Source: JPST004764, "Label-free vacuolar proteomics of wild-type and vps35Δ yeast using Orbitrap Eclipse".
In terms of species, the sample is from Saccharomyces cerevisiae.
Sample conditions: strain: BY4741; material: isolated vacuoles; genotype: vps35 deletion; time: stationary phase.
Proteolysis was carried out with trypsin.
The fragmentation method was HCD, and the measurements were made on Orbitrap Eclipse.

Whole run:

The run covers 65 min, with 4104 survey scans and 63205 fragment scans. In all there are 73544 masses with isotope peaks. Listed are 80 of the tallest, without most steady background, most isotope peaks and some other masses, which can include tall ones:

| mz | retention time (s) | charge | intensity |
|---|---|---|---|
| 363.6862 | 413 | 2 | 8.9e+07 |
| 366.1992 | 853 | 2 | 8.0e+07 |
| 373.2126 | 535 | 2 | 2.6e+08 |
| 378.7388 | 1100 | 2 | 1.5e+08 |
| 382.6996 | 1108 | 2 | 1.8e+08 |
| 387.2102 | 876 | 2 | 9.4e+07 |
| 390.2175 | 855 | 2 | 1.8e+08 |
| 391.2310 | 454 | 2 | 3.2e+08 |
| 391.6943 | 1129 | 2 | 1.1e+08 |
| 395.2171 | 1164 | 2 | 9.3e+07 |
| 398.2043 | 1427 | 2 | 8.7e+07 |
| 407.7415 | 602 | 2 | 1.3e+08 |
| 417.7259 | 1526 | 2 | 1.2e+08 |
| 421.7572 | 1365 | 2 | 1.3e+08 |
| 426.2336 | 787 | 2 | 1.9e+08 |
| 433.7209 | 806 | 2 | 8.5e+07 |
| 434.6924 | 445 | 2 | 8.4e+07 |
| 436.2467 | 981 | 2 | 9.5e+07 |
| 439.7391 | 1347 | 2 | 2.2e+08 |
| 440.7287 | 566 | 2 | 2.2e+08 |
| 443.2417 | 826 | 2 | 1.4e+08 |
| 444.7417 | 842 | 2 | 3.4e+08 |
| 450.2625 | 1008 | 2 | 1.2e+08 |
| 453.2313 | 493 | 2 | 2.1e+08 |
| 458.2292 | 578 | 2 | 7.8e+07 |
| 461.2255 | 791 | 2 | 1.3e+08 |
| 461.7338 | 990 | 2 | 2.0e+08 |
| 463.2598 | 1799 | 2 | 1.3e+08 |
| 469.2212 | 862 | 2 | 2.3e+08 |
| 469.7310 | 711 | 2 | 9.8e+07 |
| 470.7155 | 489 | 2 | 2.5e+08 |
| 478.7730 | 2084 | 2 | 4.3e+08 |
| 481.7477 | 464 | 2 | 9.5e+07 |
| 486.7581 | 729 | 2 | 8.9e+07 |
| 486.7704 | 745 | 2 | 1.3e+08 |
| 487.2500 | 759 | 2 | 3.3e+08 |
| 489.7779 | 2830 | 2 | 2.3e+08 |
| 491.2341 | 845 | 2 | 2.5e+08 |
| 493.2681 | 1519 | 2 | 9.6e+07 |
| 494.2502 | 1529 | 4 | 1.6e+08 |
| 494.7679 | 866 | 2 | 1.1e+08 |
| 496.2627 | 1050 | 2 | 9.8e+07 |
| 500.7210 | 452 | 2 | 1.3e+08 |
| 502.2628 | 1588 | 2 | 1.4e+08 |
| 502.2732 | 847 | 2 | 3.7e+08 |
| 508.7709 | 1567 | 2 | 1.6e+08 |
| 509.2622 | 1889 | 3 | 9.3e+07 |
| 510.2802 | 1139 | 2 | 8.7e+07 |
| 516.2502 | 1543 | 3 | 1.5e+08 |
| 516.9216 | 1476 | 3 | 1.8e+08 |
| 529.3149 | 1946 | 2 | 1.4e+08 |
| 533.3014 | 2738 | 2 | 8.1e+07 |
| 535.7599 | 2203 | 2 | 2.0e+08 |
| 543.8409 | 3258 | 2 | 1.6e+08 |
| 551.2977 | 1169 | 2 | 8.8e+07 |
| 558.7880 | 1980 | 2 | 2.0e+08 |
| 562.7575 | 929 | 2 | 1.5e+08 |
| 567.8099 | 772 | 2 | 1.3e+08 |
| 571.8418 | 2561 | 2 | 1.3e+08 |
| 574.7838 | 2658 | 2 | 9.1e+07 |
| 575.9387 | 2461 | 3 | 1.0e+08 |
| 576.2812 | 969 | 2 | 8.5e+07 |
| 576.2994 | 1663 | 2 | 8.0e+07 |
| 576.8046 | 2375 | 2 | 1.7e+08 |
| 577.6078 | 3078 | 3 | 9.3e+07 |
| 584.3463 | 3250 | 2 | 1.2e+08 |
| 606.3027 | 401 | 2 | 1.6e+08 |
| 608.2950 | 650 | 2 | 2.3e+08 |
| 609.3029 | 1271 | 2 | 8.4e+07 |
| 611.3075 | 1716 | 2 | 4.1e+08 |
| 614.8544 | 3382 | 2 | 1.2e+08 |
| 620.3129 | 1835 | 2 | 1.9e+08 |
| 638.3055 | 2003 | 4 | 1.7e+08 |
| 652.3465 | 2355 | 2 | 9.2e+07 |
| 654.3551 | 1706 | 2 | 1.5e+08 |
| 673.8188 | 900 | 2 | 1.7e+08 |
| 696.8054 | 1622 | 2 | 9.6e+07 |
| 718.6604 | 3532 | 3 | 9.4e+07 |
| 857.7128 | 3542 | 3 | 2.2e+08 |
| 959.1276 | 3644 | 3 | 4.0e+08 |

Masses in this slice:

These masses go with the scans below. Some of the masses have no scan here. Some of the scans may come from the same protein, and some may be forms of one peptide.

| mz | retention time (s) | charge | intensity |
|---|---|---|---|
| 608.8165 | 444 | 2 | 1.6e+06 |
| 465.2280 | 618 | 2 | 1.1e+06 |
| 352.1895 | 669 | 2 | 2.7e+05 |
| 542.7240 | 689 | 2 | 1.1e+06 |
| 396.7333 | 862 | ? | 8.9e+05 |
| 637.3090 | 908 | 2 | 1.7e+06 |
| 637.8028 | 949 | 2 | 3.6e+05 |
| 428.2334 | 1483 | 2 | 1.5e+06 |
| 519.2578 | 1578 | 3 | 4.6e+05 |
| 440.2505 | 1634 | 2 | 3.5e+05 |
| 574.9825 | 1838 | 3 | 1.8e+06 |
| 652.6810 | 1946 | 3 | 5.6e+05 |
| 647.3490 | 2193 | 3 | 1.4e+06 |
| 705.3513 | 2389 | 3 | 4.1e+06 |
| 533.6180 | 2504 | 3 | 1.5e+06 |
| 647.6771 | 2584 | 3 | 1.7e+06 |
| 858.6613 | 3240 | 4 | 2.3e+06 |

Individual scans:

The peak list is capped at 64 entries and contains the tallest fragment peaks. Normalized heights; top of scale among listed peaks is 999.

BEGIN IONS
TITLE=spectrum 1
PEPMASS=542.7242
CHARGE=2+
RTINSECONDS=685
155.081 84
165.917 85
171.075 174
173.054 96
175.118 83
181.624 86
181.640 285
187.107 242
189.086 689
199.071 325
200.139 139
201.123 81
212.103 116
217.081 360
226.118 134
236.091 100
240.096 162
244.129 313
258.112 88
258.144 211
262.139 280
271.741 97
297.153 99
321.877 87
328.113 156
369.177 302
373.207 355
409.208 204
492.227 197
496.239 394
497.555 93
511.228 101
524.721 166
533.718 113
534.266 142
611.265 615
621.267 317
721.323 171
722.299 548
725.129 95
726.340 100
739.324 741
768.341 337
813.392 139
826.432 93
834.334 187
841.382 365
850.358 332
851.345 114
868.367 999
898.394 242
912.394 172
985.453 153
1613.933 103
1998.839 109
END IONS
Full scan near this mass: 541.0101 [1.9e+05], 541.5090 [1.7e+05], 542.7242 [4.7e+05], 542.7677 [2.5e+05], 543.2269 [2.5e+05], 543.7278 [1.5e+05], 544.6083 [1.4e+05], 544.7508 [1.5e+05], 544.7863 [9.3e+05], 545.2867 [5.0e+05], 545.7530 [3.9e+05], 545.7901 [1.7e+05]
Putative peptide: DTEQDSFDK
How sure: 99%
Fragment ions: y2 at 262.14, y3 at 409.21, y4 at 496.24, y5 at 611.27, y6 at 739.32, y7 at 868.37, b2 at 217.08, y2-H2O at 244.13, y6-NH3 at 722.30, y7-H2O at 850.36, y7-NH3 at 851.35, b2-H2O at 199.07, b3-H2O at 328.11, a2 at 189.09, precursor-H2O^2 at 533.72

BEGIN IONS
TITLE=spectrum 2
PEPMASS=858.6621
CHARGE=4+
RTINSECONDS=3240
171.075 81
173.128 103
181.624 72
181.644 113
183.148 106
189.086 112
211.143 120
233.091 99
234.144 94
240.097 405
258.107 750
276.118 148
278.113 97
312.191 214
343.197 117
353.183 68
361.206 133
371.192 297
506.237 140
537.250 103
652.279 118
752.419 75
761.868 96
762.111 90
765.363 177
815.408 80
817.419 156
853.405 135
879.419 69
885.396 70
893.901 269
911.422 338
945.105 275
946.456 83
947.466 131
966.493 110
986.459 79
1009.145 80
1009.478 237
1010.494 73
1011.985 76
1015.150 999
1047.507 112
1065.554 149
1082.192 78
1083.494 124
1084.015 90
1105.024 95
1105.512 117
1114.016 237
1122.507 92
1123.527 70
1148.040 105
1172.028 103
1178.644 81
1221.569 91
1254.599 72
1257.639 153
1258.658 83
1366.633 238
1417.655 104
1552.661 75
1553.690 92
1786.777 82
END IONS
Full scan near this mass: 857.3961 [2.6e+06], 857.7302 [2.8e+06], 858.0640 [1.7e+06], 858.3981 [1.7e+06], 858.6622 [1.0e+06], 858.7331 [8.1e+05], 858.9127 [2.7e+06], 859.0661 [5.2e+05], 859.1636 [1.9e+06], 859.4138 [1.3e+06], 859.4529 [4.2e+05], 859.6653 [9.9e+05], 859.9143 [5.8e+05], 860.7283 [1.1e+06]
Putative peptide: STSIPITPGHVDPETLPHTDDVEDILDTSDSK
How sure: 90%
Fragment ions: y2 at 234.14, y5 at 537.25, y6 at 652.28, y7 at 765.36, y10 at 1122.51, y11 at 1221.57, y14 at 1552.66, y16 at 1786.78, y16^2 at 893.90, y20^2 at 1114.02, y25^2 at 1366.63, y25^3 at 911.42, y26^3 at 945.11, y28^3 at 1015.15, b2 at 189.09, b3 at 276.12, y16-NH3^2 at 885.40, y20-H2O^2 at 1105.02, y20-NH3^2 at 1105.51, b2-H2O at 171.08, b3-H2O at 258.11, b4-H2O at 371.19, internal-IP-CO at 183.15, internal-IP at 211.14, internal-PIT at 312.19, internal-PGHVD at 506.24

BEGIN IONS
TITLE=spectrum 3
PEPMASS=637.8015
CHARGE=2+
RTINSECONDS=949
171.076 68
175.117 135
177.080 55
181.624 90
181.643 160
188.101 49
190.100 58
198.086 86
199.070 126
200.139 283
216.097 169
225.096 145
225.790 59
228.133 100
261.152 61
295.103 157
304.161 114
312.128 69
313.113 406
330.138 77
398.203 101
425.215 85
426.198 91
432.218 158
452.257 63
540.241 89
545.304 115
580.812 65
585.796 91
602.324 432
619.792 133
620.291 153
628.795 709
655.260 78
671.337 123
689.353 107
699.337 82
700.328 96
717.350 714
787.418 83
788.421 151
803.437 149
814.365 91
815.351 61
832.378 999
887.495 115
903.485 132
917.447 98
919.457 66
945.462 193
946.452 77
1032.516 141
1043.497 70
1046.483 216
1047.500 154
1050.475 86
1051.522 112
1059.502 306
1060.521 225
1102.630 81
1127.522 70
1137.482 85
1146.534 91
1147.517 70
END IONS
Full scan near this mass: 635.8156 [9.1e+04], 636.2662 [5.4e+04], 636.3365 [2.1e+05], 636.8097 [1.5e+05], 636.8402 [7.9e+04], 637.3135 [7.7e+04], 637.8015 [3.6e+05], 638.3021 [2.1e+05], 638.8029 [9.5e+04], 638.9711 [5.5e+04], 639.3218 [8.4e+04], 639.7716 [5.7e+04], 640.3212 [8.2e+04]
Putative peptide: QSNLDN(+0.98)GLQER
How sure: 99%
Fragment ions: y1 at 175.12, y2 at 304.16, y3 at 432.22, y4 at 545.30, y5 at 602.32, y6 at 717.35, y7 at 832.38, y8 at 945.46, y9 at 1059.50, y10 at 1146.53, b2 at 216.10, b3 at 330.14, y6-H2O at 699.34, y6-NH3 at 700.33, y7-H2O at 814.37, y7-NH3 at 815.35, b2-H2O at 198.09, b2-NH3 at 199.07, b3-H2O at 312.13, b3-NH3 at 313.11, b4-H2O at 425.22, b4-NH3 at 426.20, b5-H2O at 540.24, b6-H2O at 655.26, a2 at 188.10, precursor-H2O^2 at 628.80, internal-NL-CO at 200.14, internal-NL at 228.13

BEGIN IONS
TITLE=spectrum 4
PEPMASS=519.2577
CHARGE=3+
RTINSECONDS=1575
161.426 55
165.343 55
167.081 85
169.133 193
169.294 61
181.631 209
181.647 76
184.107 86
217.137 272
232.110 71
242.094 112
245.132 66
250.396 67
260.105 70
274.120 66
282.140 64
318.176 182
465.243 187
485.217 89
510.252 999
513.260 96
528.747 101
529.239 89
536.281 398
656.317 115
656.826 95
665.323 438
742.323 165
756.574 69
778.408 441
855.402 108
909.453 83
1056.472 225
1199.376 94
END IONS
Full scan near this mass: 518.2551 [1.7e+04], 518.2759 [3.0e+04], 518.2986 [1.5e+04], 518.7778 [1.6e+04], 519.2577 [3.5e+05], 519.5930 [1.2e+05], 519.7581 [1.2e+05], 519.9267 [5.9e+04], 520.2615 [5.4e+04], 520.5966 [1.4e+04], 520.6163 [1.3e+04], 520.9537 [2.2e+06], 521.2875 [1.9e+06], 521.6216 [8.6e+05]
Putative peptide: IMAALSNLNDSNHR
How sure: 90%
Fragment ions: y4 at 513.26, y6 at 742.32, y7 at 855.40, y9 at 1056.47, y9^2 at 528.75, y12^2 at 656.32, b2 at 245.13, a2 at 217.14, internal-MAA at 274.12

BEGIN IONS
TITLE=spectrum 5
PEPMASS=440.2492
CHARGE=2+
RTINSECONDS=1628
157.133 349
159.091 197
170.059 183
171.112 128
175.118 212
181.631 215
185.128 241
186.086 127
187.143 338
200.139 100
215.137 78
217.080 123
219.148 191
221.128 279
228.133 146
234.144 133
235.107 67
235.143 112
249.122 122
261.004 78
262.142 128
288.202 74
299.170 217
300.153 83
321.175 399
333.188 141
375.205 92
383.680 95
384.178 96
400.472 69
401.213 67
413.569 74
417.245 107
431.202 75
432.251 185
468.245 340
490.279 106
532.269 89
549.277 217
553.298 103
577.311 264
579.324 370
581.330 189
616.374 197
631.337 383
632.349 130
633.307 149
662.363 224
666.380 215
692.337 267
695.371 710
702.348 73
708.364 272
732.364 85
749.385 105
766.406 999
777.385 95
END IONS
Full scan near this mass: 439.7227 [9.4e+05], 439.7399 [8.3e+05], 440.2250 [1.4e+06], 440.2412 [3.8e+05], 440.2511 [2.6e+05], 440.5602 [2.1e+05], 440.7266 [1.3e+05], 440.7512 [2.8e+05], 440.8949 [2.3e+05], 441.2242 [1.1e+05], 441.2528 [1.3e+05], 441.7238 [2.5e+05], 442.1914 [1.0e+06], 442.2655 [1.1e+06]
Putative peptide: IANLFSSK
How sure: 99%
Fragment ions: y2 at 234.14, y3 at 321.18, y4 at 468.25, y5 at 581.33, y6 at 695.37, y7 at 766.41, b2 at 185.13, b3 at 299.17, y7-NH3 at 749.39, a2 at 157.13
Looks chimeric with: GLEFVASR [z=2] - b2 at 171.11, y1 at 175.12, b3 at 300.15, y3 at 333.19, y4 at 432.25, y5 at 579.32, y6 at 708.36

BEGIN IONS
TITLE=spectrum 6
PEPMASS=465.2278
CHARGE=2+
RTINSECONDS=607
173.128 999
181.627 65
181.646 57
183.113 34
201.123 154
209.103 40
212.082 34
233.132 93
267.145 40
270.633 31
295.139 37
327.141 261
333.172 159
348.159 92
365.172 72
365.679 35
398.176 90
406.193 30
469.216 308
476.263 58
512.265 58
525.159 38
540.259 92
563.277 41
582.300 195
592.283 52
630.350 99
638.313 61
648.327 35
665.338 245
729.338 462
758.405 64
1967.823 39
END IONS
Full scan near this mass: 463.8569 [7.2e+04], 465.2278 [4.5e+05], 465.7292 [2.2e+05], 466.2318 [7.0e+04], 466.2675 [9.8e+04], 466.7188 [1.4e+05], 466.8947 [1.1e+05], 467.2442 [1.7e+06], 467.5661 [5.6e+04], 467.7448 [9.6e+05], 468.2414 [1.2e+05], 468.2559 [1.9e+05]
Putative peptide: TVM(+15.99)IAAHGN
How sure: 99%
Fragment ions: y3 at 327.14, y4 at 398.18, y5 at 469.22, y6 at 582.30, y7 at 729.34, y7^2 at 365.17, b2 at 201.12, b3 at 348.16, y7-CH4SO at 665.34, y7-CH4SO^2 at 333.17, y8-NH3^2 at 406.19, b2-H2O at 183.11, a2 at 173.13, internal-AH at 209.10

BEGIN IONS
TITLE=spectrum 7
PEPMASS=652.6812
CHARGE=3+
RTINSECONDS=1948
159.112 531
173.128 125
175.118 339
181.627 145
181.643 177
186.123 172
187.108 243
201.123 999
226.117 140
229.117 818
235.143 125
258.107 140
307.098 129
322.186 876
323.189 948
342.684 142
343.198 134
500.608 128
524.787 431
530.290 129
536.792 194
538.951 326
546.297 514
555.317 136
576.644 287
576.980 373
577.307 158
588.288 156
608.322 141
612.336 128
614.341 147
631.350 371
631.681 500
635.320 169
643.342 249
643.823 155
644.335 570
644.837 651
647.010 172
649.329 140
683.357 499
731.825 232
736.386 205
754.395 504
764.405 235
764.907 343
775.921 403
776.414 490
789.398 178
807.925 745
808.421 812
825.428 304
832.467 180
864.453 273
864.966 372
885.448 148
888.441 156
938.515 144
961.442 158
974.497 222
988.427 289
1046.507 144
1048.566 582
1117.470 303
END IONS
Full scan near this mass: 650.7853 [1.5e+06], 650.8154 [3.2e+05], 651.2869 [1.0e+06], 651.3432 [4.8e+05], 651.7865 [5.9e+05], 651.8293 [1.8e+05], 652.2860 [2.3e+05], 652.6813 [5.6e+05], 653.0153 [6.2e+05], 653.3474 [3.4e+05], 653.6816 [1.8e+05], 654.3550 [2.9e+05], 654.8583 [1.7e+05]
Putative peptide: DLLSGK(+57.02)TVM(+15.99)IAAHGNSLR
How sure: 70%
Alternative assignments: other (30%)
Fragment ions: y1 at 175.12, y5 at 546.30, y6 at 683.36, y7 at 754.40, y8 at 825.43, y9 at 938.52, y12^2 at 643.34, y14^2 at 764.41, y15^2 at 807.93, y15^3 at 538.95, y16^2 at 864.45, y16^3 at 576.64, y17^3 at 614.34, b2 at 229.12, y7-H2O at 736.39, y15-CH4SO^2 at 775.92, y16-CH4SO^2 at 832.47, a2 at 201.12, precursor-CH4SO^3 at 631.35, precursor-NH3^3 at 647.01, y16^3 iso1 at 576.98, precursor-CH4SO^3 iso1 at 631.68, y14^2 iso1 at 764.91, y15^2 iso1 at 808.42

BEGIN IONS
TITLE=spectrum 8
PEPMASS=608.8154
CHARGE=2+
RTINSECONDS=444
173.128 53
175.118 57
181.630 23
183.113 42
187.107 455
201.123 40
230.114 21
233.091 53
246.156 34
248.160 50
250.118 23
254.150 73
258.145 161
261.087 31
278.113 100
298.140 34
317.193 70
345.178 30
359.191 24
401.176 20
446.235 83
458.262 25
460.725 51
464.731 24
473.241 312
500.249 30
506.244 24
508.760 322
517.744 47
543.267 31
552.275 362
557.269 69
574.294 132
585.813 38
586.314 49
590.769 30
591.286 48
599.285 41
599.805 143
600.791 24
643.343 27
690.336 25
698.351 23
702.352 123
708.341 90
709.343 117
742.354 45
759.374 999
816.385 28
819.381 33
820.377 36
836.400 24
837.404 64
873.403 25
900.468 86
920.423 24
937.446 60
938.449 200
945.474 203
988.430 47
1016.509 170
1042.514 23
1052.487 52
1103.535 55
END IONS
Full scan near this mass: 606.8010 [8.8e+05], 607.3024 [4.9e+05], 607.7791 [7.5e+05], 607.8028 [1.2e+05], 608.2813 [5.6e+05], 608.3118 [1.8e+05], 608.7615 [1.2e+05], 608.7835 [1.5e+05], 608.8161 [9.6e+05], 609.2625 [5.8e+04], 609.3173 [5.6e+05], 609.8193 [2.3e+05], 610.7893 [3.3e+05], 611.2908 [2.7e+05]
Putative peptide: LSAK(+58.01)GQQEAAR
How sure: 75%
Alternative assignments: other (25%)
Fragment ions: y1 at 175.12, y2 at 246.16, y3 at 317.19, y4 at 446.24, y5 at 574.29, y6 at 702.35, y7 at 759.37, y8 at 945.47, y8^2 at 473.24, y9 at 1016.51, y9^2 at 508.76, y10 at 1103.54, y10^2 at 552.28, b2 at 201.12, b4 at 458.26, b5^2 at 258.15, b6 at 643.34, b10 at 1042.51, y5-NH3 at 557.27, y7-NH3 at 742.35, y8-NH3^2 at 464.73, y9-NH3^2 at 500.25, y10-H2O^2 at 543.27, b2-H2O at 183.11, b3-H2O at 254.15, a2 at 173.13, internal-SAK(+58.01) at 345.18

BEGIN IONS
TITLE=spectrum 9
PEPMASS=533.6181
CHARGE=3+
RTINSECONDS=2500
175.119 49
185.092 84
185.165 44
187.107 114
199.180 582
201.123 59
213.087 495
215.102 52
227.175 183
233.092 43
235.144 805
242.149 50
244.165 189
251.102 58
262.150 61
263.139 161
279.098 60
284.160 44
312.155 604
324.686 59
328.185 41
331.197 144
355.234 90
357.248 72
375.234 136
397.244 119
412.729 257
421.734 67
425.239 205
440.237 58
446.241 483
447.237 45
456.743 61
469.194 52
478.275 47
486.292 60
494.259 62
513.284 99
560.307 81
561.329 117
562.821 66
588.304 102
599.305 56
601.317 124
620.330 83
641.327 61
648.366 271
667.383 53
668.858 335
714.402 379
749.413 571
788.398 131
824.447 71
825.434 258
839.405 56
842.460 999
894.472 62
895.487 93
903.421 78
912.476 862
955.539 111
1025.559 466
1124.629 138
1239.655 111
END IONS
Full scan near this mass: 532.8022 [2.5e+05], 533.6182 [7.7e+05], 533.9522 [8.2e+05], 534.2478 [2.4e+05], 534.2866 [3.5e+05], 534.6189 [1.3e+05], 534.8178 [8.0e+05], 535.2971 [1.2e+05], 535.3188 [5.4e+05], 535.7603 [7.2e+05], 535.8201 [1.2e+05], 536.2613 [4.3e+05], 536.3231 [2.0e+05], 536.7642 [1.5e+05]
Putative peptide: VYPDVLYTSK(+58.01)LSR
How sure: 75%
Alternative assignments: other (25%)
Fragment ions: y1 at 175.12, y2 at 262.15, y3 at 375.23, y4 at 561.33, y5 at 648.37, y5^2 at 324.69, y6 at 749.41, y7 at 912.48, y7^2 at 456.74, y8 at 1025.56, y8^2 at 513.28, y9 at 1124.63, y9^2 at 562.82, y10 at 1239.66, y10^2 at 620.33, y11^2 at 668.86, y11^3 at 446.24, b2 at 263.14, y7-H2O at 894.47, a2 at 235.14, internal-PDV at 312.16, internal-DVL at 328.19, internal-PDVL at 425.24, internal-PDVLY at 588.30

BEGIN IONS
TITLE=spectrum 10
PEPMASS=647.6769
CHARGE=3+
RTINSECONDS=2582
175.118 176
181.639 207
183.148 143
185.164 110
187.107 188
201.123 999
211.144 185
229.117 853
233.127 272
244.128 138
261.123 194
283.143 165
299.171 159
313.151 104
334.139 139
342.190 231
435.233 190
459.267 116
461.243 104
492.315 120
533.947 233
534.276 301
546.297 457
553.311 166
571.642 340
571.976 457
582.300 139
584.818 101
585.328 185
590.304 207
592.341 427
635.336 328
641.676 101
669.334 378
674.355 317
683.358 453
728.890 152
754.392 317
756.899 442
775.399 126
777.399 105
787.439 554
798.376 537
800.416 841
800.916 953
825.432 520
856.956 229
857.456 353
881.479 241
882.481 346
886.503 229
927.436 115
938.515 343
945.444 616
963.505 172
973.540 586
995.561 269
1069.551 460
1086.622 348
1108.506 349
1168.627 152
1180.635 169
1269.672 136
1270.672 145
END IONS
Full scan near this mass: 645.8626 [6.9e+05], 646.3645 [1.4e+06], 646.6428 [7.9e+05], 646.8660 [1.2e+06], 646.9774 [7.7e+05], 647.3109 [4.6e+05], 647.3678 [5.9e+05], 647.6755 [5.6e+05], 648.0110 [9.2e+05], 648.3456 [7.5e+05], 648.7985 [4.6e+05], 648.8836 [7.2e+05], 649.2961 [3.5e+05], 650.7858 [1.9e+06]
Putative peptide: DLLSGK(+58.01)TVMIAAHGNSLR
How sure: 75%
Alternative assignments: other (25%)
Fragment ions: y1 at 175.12, y5 at 546.30, y6 at 683.36, y7 at 754.39, y8 at 825.43, y9 at 938.52, y10 at 1069.55, y11 at 1168.63, y11^2 at 584.82, y12 at 1269.67, y12^2 at 635.34, y14^2 at 756.90, y15^2 at 800.42, y15^3 at 533.95, y16^2 at 856.96, y16^3 at 571.64, b2 at 229.12, y9-NH3^2 at 461.24, a2 at 201.12, precursor-H2O^3 at 641.68, y16^3 iso1 at 571.98, y15^2 iso1 at 800.92, y16^2 iso1 at 857.46, y12 iso1 at 1270.67

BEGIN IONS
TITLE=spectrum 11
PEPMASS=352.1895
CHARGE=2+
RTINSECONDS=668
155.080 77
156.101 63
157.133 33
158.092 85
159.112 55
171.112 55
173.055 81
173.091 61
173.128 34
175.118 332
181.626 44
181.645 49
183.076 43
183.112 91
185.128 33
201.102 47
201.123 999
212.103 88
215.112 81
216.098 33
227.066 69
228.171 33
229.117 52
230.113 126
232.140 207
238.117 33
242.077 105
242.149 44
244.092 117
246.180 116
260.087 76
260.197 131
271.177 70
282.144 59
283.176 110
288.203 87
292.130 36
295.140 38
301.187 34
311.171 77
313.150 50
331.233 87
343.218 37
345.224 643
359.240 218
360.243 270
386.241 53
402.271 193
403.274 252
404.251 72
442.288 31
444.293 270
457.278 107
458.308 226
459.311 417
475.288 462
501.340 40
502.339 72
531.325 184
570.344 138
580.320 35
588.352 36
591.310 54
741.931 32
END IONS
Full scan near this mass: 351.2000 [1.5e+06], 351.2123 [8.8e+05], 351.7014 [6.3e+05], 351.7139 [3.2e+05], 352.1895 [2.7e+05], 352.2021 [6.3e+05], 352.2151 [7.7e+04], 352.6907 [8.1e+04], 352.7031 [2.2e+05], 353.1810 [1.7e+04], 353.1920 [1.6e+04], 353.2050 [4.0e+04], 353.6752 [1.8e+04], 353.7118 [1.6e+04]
Putative peptide: DGSVLGR
How sure: 99%
Fragment ions: y1 at 175.12, y2 at 232.14, y3 at 345.22, y4 at 444.29, y5 at 531.33, y6 at 588.35, b2 at 173.06, b3 at 260.09, y1-NH3 at 158.09, y2-NH3 at 215.11, b3-H2O at 242.08

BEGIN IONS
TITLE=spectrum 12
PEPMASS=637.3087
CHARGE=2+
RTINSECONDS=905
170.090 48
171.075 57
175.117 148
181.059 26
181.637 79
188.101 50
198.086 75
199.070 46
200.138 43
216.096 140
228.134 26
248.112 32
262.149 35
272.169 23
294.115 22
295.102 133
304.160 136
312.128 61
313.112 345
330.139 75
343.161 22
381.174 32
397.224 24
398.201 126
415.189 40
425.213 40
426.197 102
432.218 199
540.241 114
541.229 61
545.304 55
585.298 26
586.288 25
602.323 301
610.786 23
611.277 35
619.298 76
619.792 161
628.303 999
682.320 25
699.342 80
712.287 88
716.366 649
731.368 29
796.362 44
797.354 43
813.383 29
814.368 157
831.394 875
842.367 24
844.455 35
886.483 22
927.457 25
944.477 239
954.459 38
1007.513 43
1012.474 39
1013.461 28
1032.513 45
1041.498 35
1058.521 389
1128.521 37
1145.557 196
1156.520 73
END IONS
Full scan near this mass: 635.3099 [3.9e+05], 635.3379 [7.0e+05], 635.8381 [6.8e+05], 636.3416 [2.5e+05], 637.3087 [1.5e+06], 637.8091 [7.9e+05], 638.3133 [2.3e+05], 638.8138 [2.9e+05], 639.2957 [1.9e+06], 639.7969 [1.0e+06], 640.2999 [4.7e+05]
Relative to scan 3, this peptide measures about 0.99 Da lighter. Shared peaks include scan 3's b2, b3, y1, y2, y3, y4 and y5. Shifted by that mass: that scan's y6 to 716.37, y7 to 831.39, y8 to 944.48, y9 to 1058.52, y10 to 1145.56.
Putative peptide: QSNLDNGLQER
How sure: 99%
Fragment ions: y1 at 175.12, y2 at 304.16, y3 at 432.22, y4 at 545.30, y5 at 602.32, y6 at 716.37, y7 at 831.39, y8 at 944.48, y9 at 1058.52, y10 at 1145.56, b2 at 216.10, b3 at 330.14, y3-NH3 at 415.19, y5-NH3 at 585.30, y6-NH3 at 699.34, y7-H2O at 813.38, y7-NH3 at 814.37, y8-NH3 at 927.46, y9-NH3 at 1041.50, y10-NH3 at 1128.52, b2-H2O at 198.09, b2-NH3 at 199.07, b3-H2O at 312.13, b3-NH3 at 313.11, b4-H2O at 425.21, b4-NH3 at 426.20, b5-H2O at 540.24, b5-NH3 at 541.23, b7-NH3 at 712.29, a2 at 188.10, precursor-H2O^2 at 628.30, internal-NL-CO at 200.14, internal-NL at 228.13, internal-NLD at 343.16

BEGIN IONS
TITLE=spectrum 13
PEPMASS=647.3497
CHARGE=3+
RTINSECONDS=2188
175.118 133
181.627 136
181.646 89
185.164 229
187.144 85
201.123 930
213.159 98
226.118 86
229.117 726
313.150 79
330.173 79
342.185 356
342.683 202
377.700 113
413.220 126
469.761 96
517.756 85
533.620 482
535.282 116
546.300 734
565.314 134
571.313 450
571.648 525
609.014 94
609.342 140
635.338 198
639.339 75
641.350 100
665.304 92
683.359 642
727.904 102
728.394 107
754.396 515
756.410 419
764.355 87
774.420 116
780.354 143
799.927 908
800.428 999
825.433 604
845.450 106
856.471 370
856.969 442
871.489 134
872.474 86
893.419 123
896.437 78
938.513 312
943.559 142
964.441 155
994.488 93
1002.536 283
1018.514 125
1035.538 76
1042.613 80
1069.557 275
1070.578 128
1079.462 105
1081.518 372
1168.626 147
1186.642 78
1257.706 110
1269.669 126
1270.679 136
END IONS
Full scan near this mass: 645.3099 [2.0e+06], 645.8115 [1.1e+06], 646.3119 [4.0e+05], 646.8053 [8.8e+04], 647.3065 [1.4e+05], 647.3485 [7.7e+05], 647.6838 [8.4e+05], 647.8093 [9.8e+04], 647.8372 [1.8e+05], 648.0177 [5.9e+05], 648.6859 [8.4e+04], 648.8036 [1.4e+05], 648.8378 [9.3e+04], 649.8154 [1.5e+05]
Putative peptide: DLLSGK(+57.02)TVMIAAHGNSLR
How sure: 90%
Fragment ions: y1 at 175.12, y5 at 546.30, y6 at 683.36, y6^2 at 342.19, y7 at 754.40, y7^2 at 377.70, y8 at 825.43, y8^2 at 413.22, y9 at 938.51, y9^2 at 469.76, y10 at 1069.56, y10^2 at 535.28, y11 at 1168.63, y12 at 1269.67, y12^2 at 635.34, y13^2 at 727.90, y14^2 at 756.41, y15^2 at 799.93, y15^3 at 533.62, y16^2 at 856.47, y16^3 at 571.31, b2 at 229.12, b8 at 871.49, b9 at 1002.54, b11 at 1186.64, b12 at 1257.71, a2 at 201.12, precursor-H2O^3 at 641.35, y16^3 iso1 at 571.65, y15^2 iso1 at 800.43, y16^2 iso1 at 856.97, y12 iso1 at 1270.68

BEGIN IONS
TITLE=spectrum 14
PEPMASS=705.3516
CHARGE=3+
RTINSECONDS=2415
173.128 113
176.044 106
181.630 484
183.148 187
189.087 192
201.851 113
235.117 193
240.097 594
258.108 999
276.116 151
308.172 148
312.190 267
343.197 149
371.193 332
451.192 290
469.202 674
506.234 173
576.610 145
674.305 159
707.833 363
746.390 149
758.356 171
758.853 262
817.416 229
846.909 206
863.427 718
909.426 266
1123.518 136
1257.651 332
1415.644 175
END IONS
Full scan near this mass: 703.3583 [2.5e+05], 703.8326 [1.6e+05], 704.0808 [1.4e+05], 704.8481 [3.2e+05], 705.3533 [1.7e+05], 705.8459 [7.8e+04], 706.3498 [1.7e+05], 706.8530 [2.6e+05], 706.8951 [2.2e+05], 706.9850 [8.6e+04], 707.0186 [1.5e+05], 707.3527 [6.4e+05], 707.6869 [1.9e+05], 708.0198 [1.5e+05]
Against scan 2, this peptide measures about 1317.59 Da lighter. The peaks in common include scan 2's b2 and b3. Shifted by that mass, divided by the ion's charge: that scan's y16 to 469.20 (y4 here), y25^2 to 707.83 (y13^2 here).
Putative peptide: STSIPITPGHVDPETLPHTD
How sure: 90%
Fragment ions: y4 at 469.20, y8 at 909.43, y10 at 1123.52, y13^2 at 707.83, y14^2 at 758.36, y16^2 at 863.43, b2 at 189.09, b3 at 276.12, y4-H2O at 451.19, b3-H2O at 258.11, b4-H2O at 371.19, internal-PH at 235.12, internal-PIT at 312.19, internal-PGHVD at 506.23, y14^2 iso1 at 758.85

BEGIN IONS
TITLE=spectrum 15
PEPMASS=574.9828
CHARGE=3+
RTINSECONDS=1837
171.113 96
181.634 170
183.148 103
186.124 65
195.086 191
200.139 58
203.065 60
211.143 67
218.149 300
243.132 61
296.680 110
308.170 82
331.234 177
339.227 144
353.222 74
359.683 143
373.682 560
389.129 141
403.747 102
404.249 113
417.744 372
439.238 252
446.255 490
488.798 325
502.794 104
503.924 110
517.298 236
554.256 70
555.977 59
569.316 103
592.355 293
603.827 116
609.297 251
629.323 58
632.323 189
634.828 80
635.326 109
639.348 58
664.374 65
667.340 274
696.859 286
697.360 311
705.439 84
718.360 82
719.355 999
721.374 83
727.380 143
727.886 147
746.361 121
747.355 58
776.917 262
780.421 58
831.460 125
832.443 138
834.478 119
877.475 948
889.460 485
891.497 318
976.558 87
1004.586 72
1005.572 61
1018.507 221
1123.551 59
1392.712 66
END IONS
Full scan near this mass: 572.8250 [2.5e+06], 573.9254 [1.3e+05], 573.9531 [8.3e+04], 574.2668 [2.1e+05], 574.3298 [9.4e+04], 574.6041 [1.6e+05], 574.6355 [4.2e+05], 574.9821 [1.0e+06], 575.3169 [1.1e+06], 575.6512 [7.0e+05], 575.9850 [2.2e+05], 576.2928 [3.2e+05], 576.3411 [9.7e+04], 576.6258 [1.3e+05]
Putative peptide: GLVK(+57.02)HLEGISDADIAK
How sure: 90%
Fragment ions: y2 at 218.15, y3 at 331.23, y4 at 446.26, y5 at 517.30, y6 at 632.32, y7 at 719.36, y8 at 832.44, y9 at 889.46, y10 at 1018.51, y12^2 at 634.83, y13^2 at 727.38, y14^2 at 776.92, y15^3 at 555.98, b2 at 171.11, b5 at 592.36, b5^2 at 296.68, b6 at 705.44, b6^2 at 353.22, b7 at 834.48, b7^2 at 417.74, b8 at 891.50, b9 at 1004.59, b9^2 at 502.79, b11^2 at 603.83, b12^2 at 639.35, b13 at 1392.71, b13^2 at 696.86, y2-H2O at 200.14, internal-SD at 203.07, internal-LE at 243.13, internal-SDAD at 389.13, y12^2 iso1 at 635.33, b13^2 iso1 at 697.36, y13^2 iso1 at 727.89

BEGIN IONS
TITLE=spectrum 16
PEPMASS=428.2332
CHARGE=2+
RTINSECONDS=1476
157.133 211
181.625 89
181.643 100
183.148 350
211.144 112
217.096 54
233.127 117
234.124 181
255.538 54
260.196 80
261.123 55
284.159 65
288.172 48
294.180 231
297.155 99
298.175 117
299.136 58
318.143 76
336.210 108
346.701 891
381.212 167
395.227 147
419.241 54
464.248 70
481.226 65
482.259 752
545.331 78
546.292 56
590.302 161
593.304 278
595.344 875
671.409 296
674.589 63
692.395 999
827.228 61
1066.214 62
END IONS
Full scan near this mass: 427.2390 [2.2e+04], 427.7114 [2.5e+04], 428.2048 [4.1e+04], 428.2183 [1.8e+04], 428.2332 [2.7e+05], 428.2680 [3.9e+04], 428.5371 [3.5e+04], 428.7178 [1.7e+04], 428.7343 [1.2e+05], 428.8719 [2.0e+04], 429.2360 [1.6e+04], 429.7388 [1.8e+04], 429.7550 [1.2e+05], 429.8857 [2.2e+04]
Putative peptide: YPISTFK
How sure: 99%
Fragment ions: y2 at 294.18, y3 at 395.23, y4 at 482.26, y5 at 595.34, y5^2 at 298.18, y6 at 692.40, y6^2 at 346.70, b2 at 261.12, y4-H2O at 464.25, a2 at 233.13, internal-PI-CO at 183.15, internal-PI at 211.14, internal-PISTF at 546.29

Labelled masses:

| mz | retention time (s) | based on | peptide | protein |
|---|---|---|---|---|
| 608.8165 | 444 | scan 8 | LSAK(+58.01)GQQEAAR (uncertain) | GPM1, if the peptide is right |
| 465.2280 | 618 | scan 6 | TVM(+15.99)IAAHGN | GPM1 |
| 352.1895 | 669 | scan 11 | DGSVLGR | FCY1 |
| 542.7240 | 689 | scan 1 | DTEQDSFDK | SIL1 |
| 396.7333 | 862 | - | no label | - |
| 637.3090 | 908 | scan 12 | QSNLDNGLQER | SIL1 |
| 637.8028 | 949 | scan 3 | QSNLDN(+0.98)GLQER | SIL1 |
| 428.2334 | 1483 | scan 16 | YPISTFK | RSB1 |
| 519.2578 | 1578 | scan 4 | IMAALSNLNDSNHR | SIL1 |
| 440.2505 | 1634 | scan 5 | IANLFSSK | RSB1 |
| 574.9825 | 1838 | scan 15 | GLVK(+57.02)HLEGISDADIAK | GPM1 |
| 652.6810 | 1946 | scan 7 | DLLSGK(+57.02)TVM(+15.99)IAAHGNSLR (uncertain) | GPM1, if the peptide is right |
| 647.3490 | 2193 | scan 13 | DLLSGK(+57.02)TVMIAAHGNSLR | GPM1 |
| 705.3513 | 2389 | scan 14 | STSIPITPGHVDPETLPHTD | RSB1 |
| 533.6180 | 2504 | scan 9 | VYPDVLYTSK(+58.01)LSR (uncertain) | GPM1, if the peptide is right |
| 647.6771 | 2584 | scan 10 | DLLSGK(+58.01)TVMIAAHGNSLR (uncertain) | GPM1, if the peptide is right |
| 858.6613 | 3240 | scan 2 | STSIPITPGHVDPETLPHTDDVEDILDTSDSK | RSB1 |

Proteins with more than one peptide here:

- Scans 1, 3, 4 and 12: 3 peptides of Nucleotide exchange factor SIL1 (SIL1, Q08199). These scans cover residues 225-238 and 377-396 of its 421 residues.
- Scans 2, 5, 14 and 16: 4 peptides of Sphingoid long-chain base transporter RSB1 (RSB1, Q08417). These scans cover residues 312-343, 358-364 and 370-377 of its 382 residues.
- Scans 6, 13 and 15: 3 peptides of Phosphoglycerate mutase 1 (GPM1, P00950). These scans cover residues 170-203 of its 247 residues. Scans 7, 8, 9 and 10 may belong here too.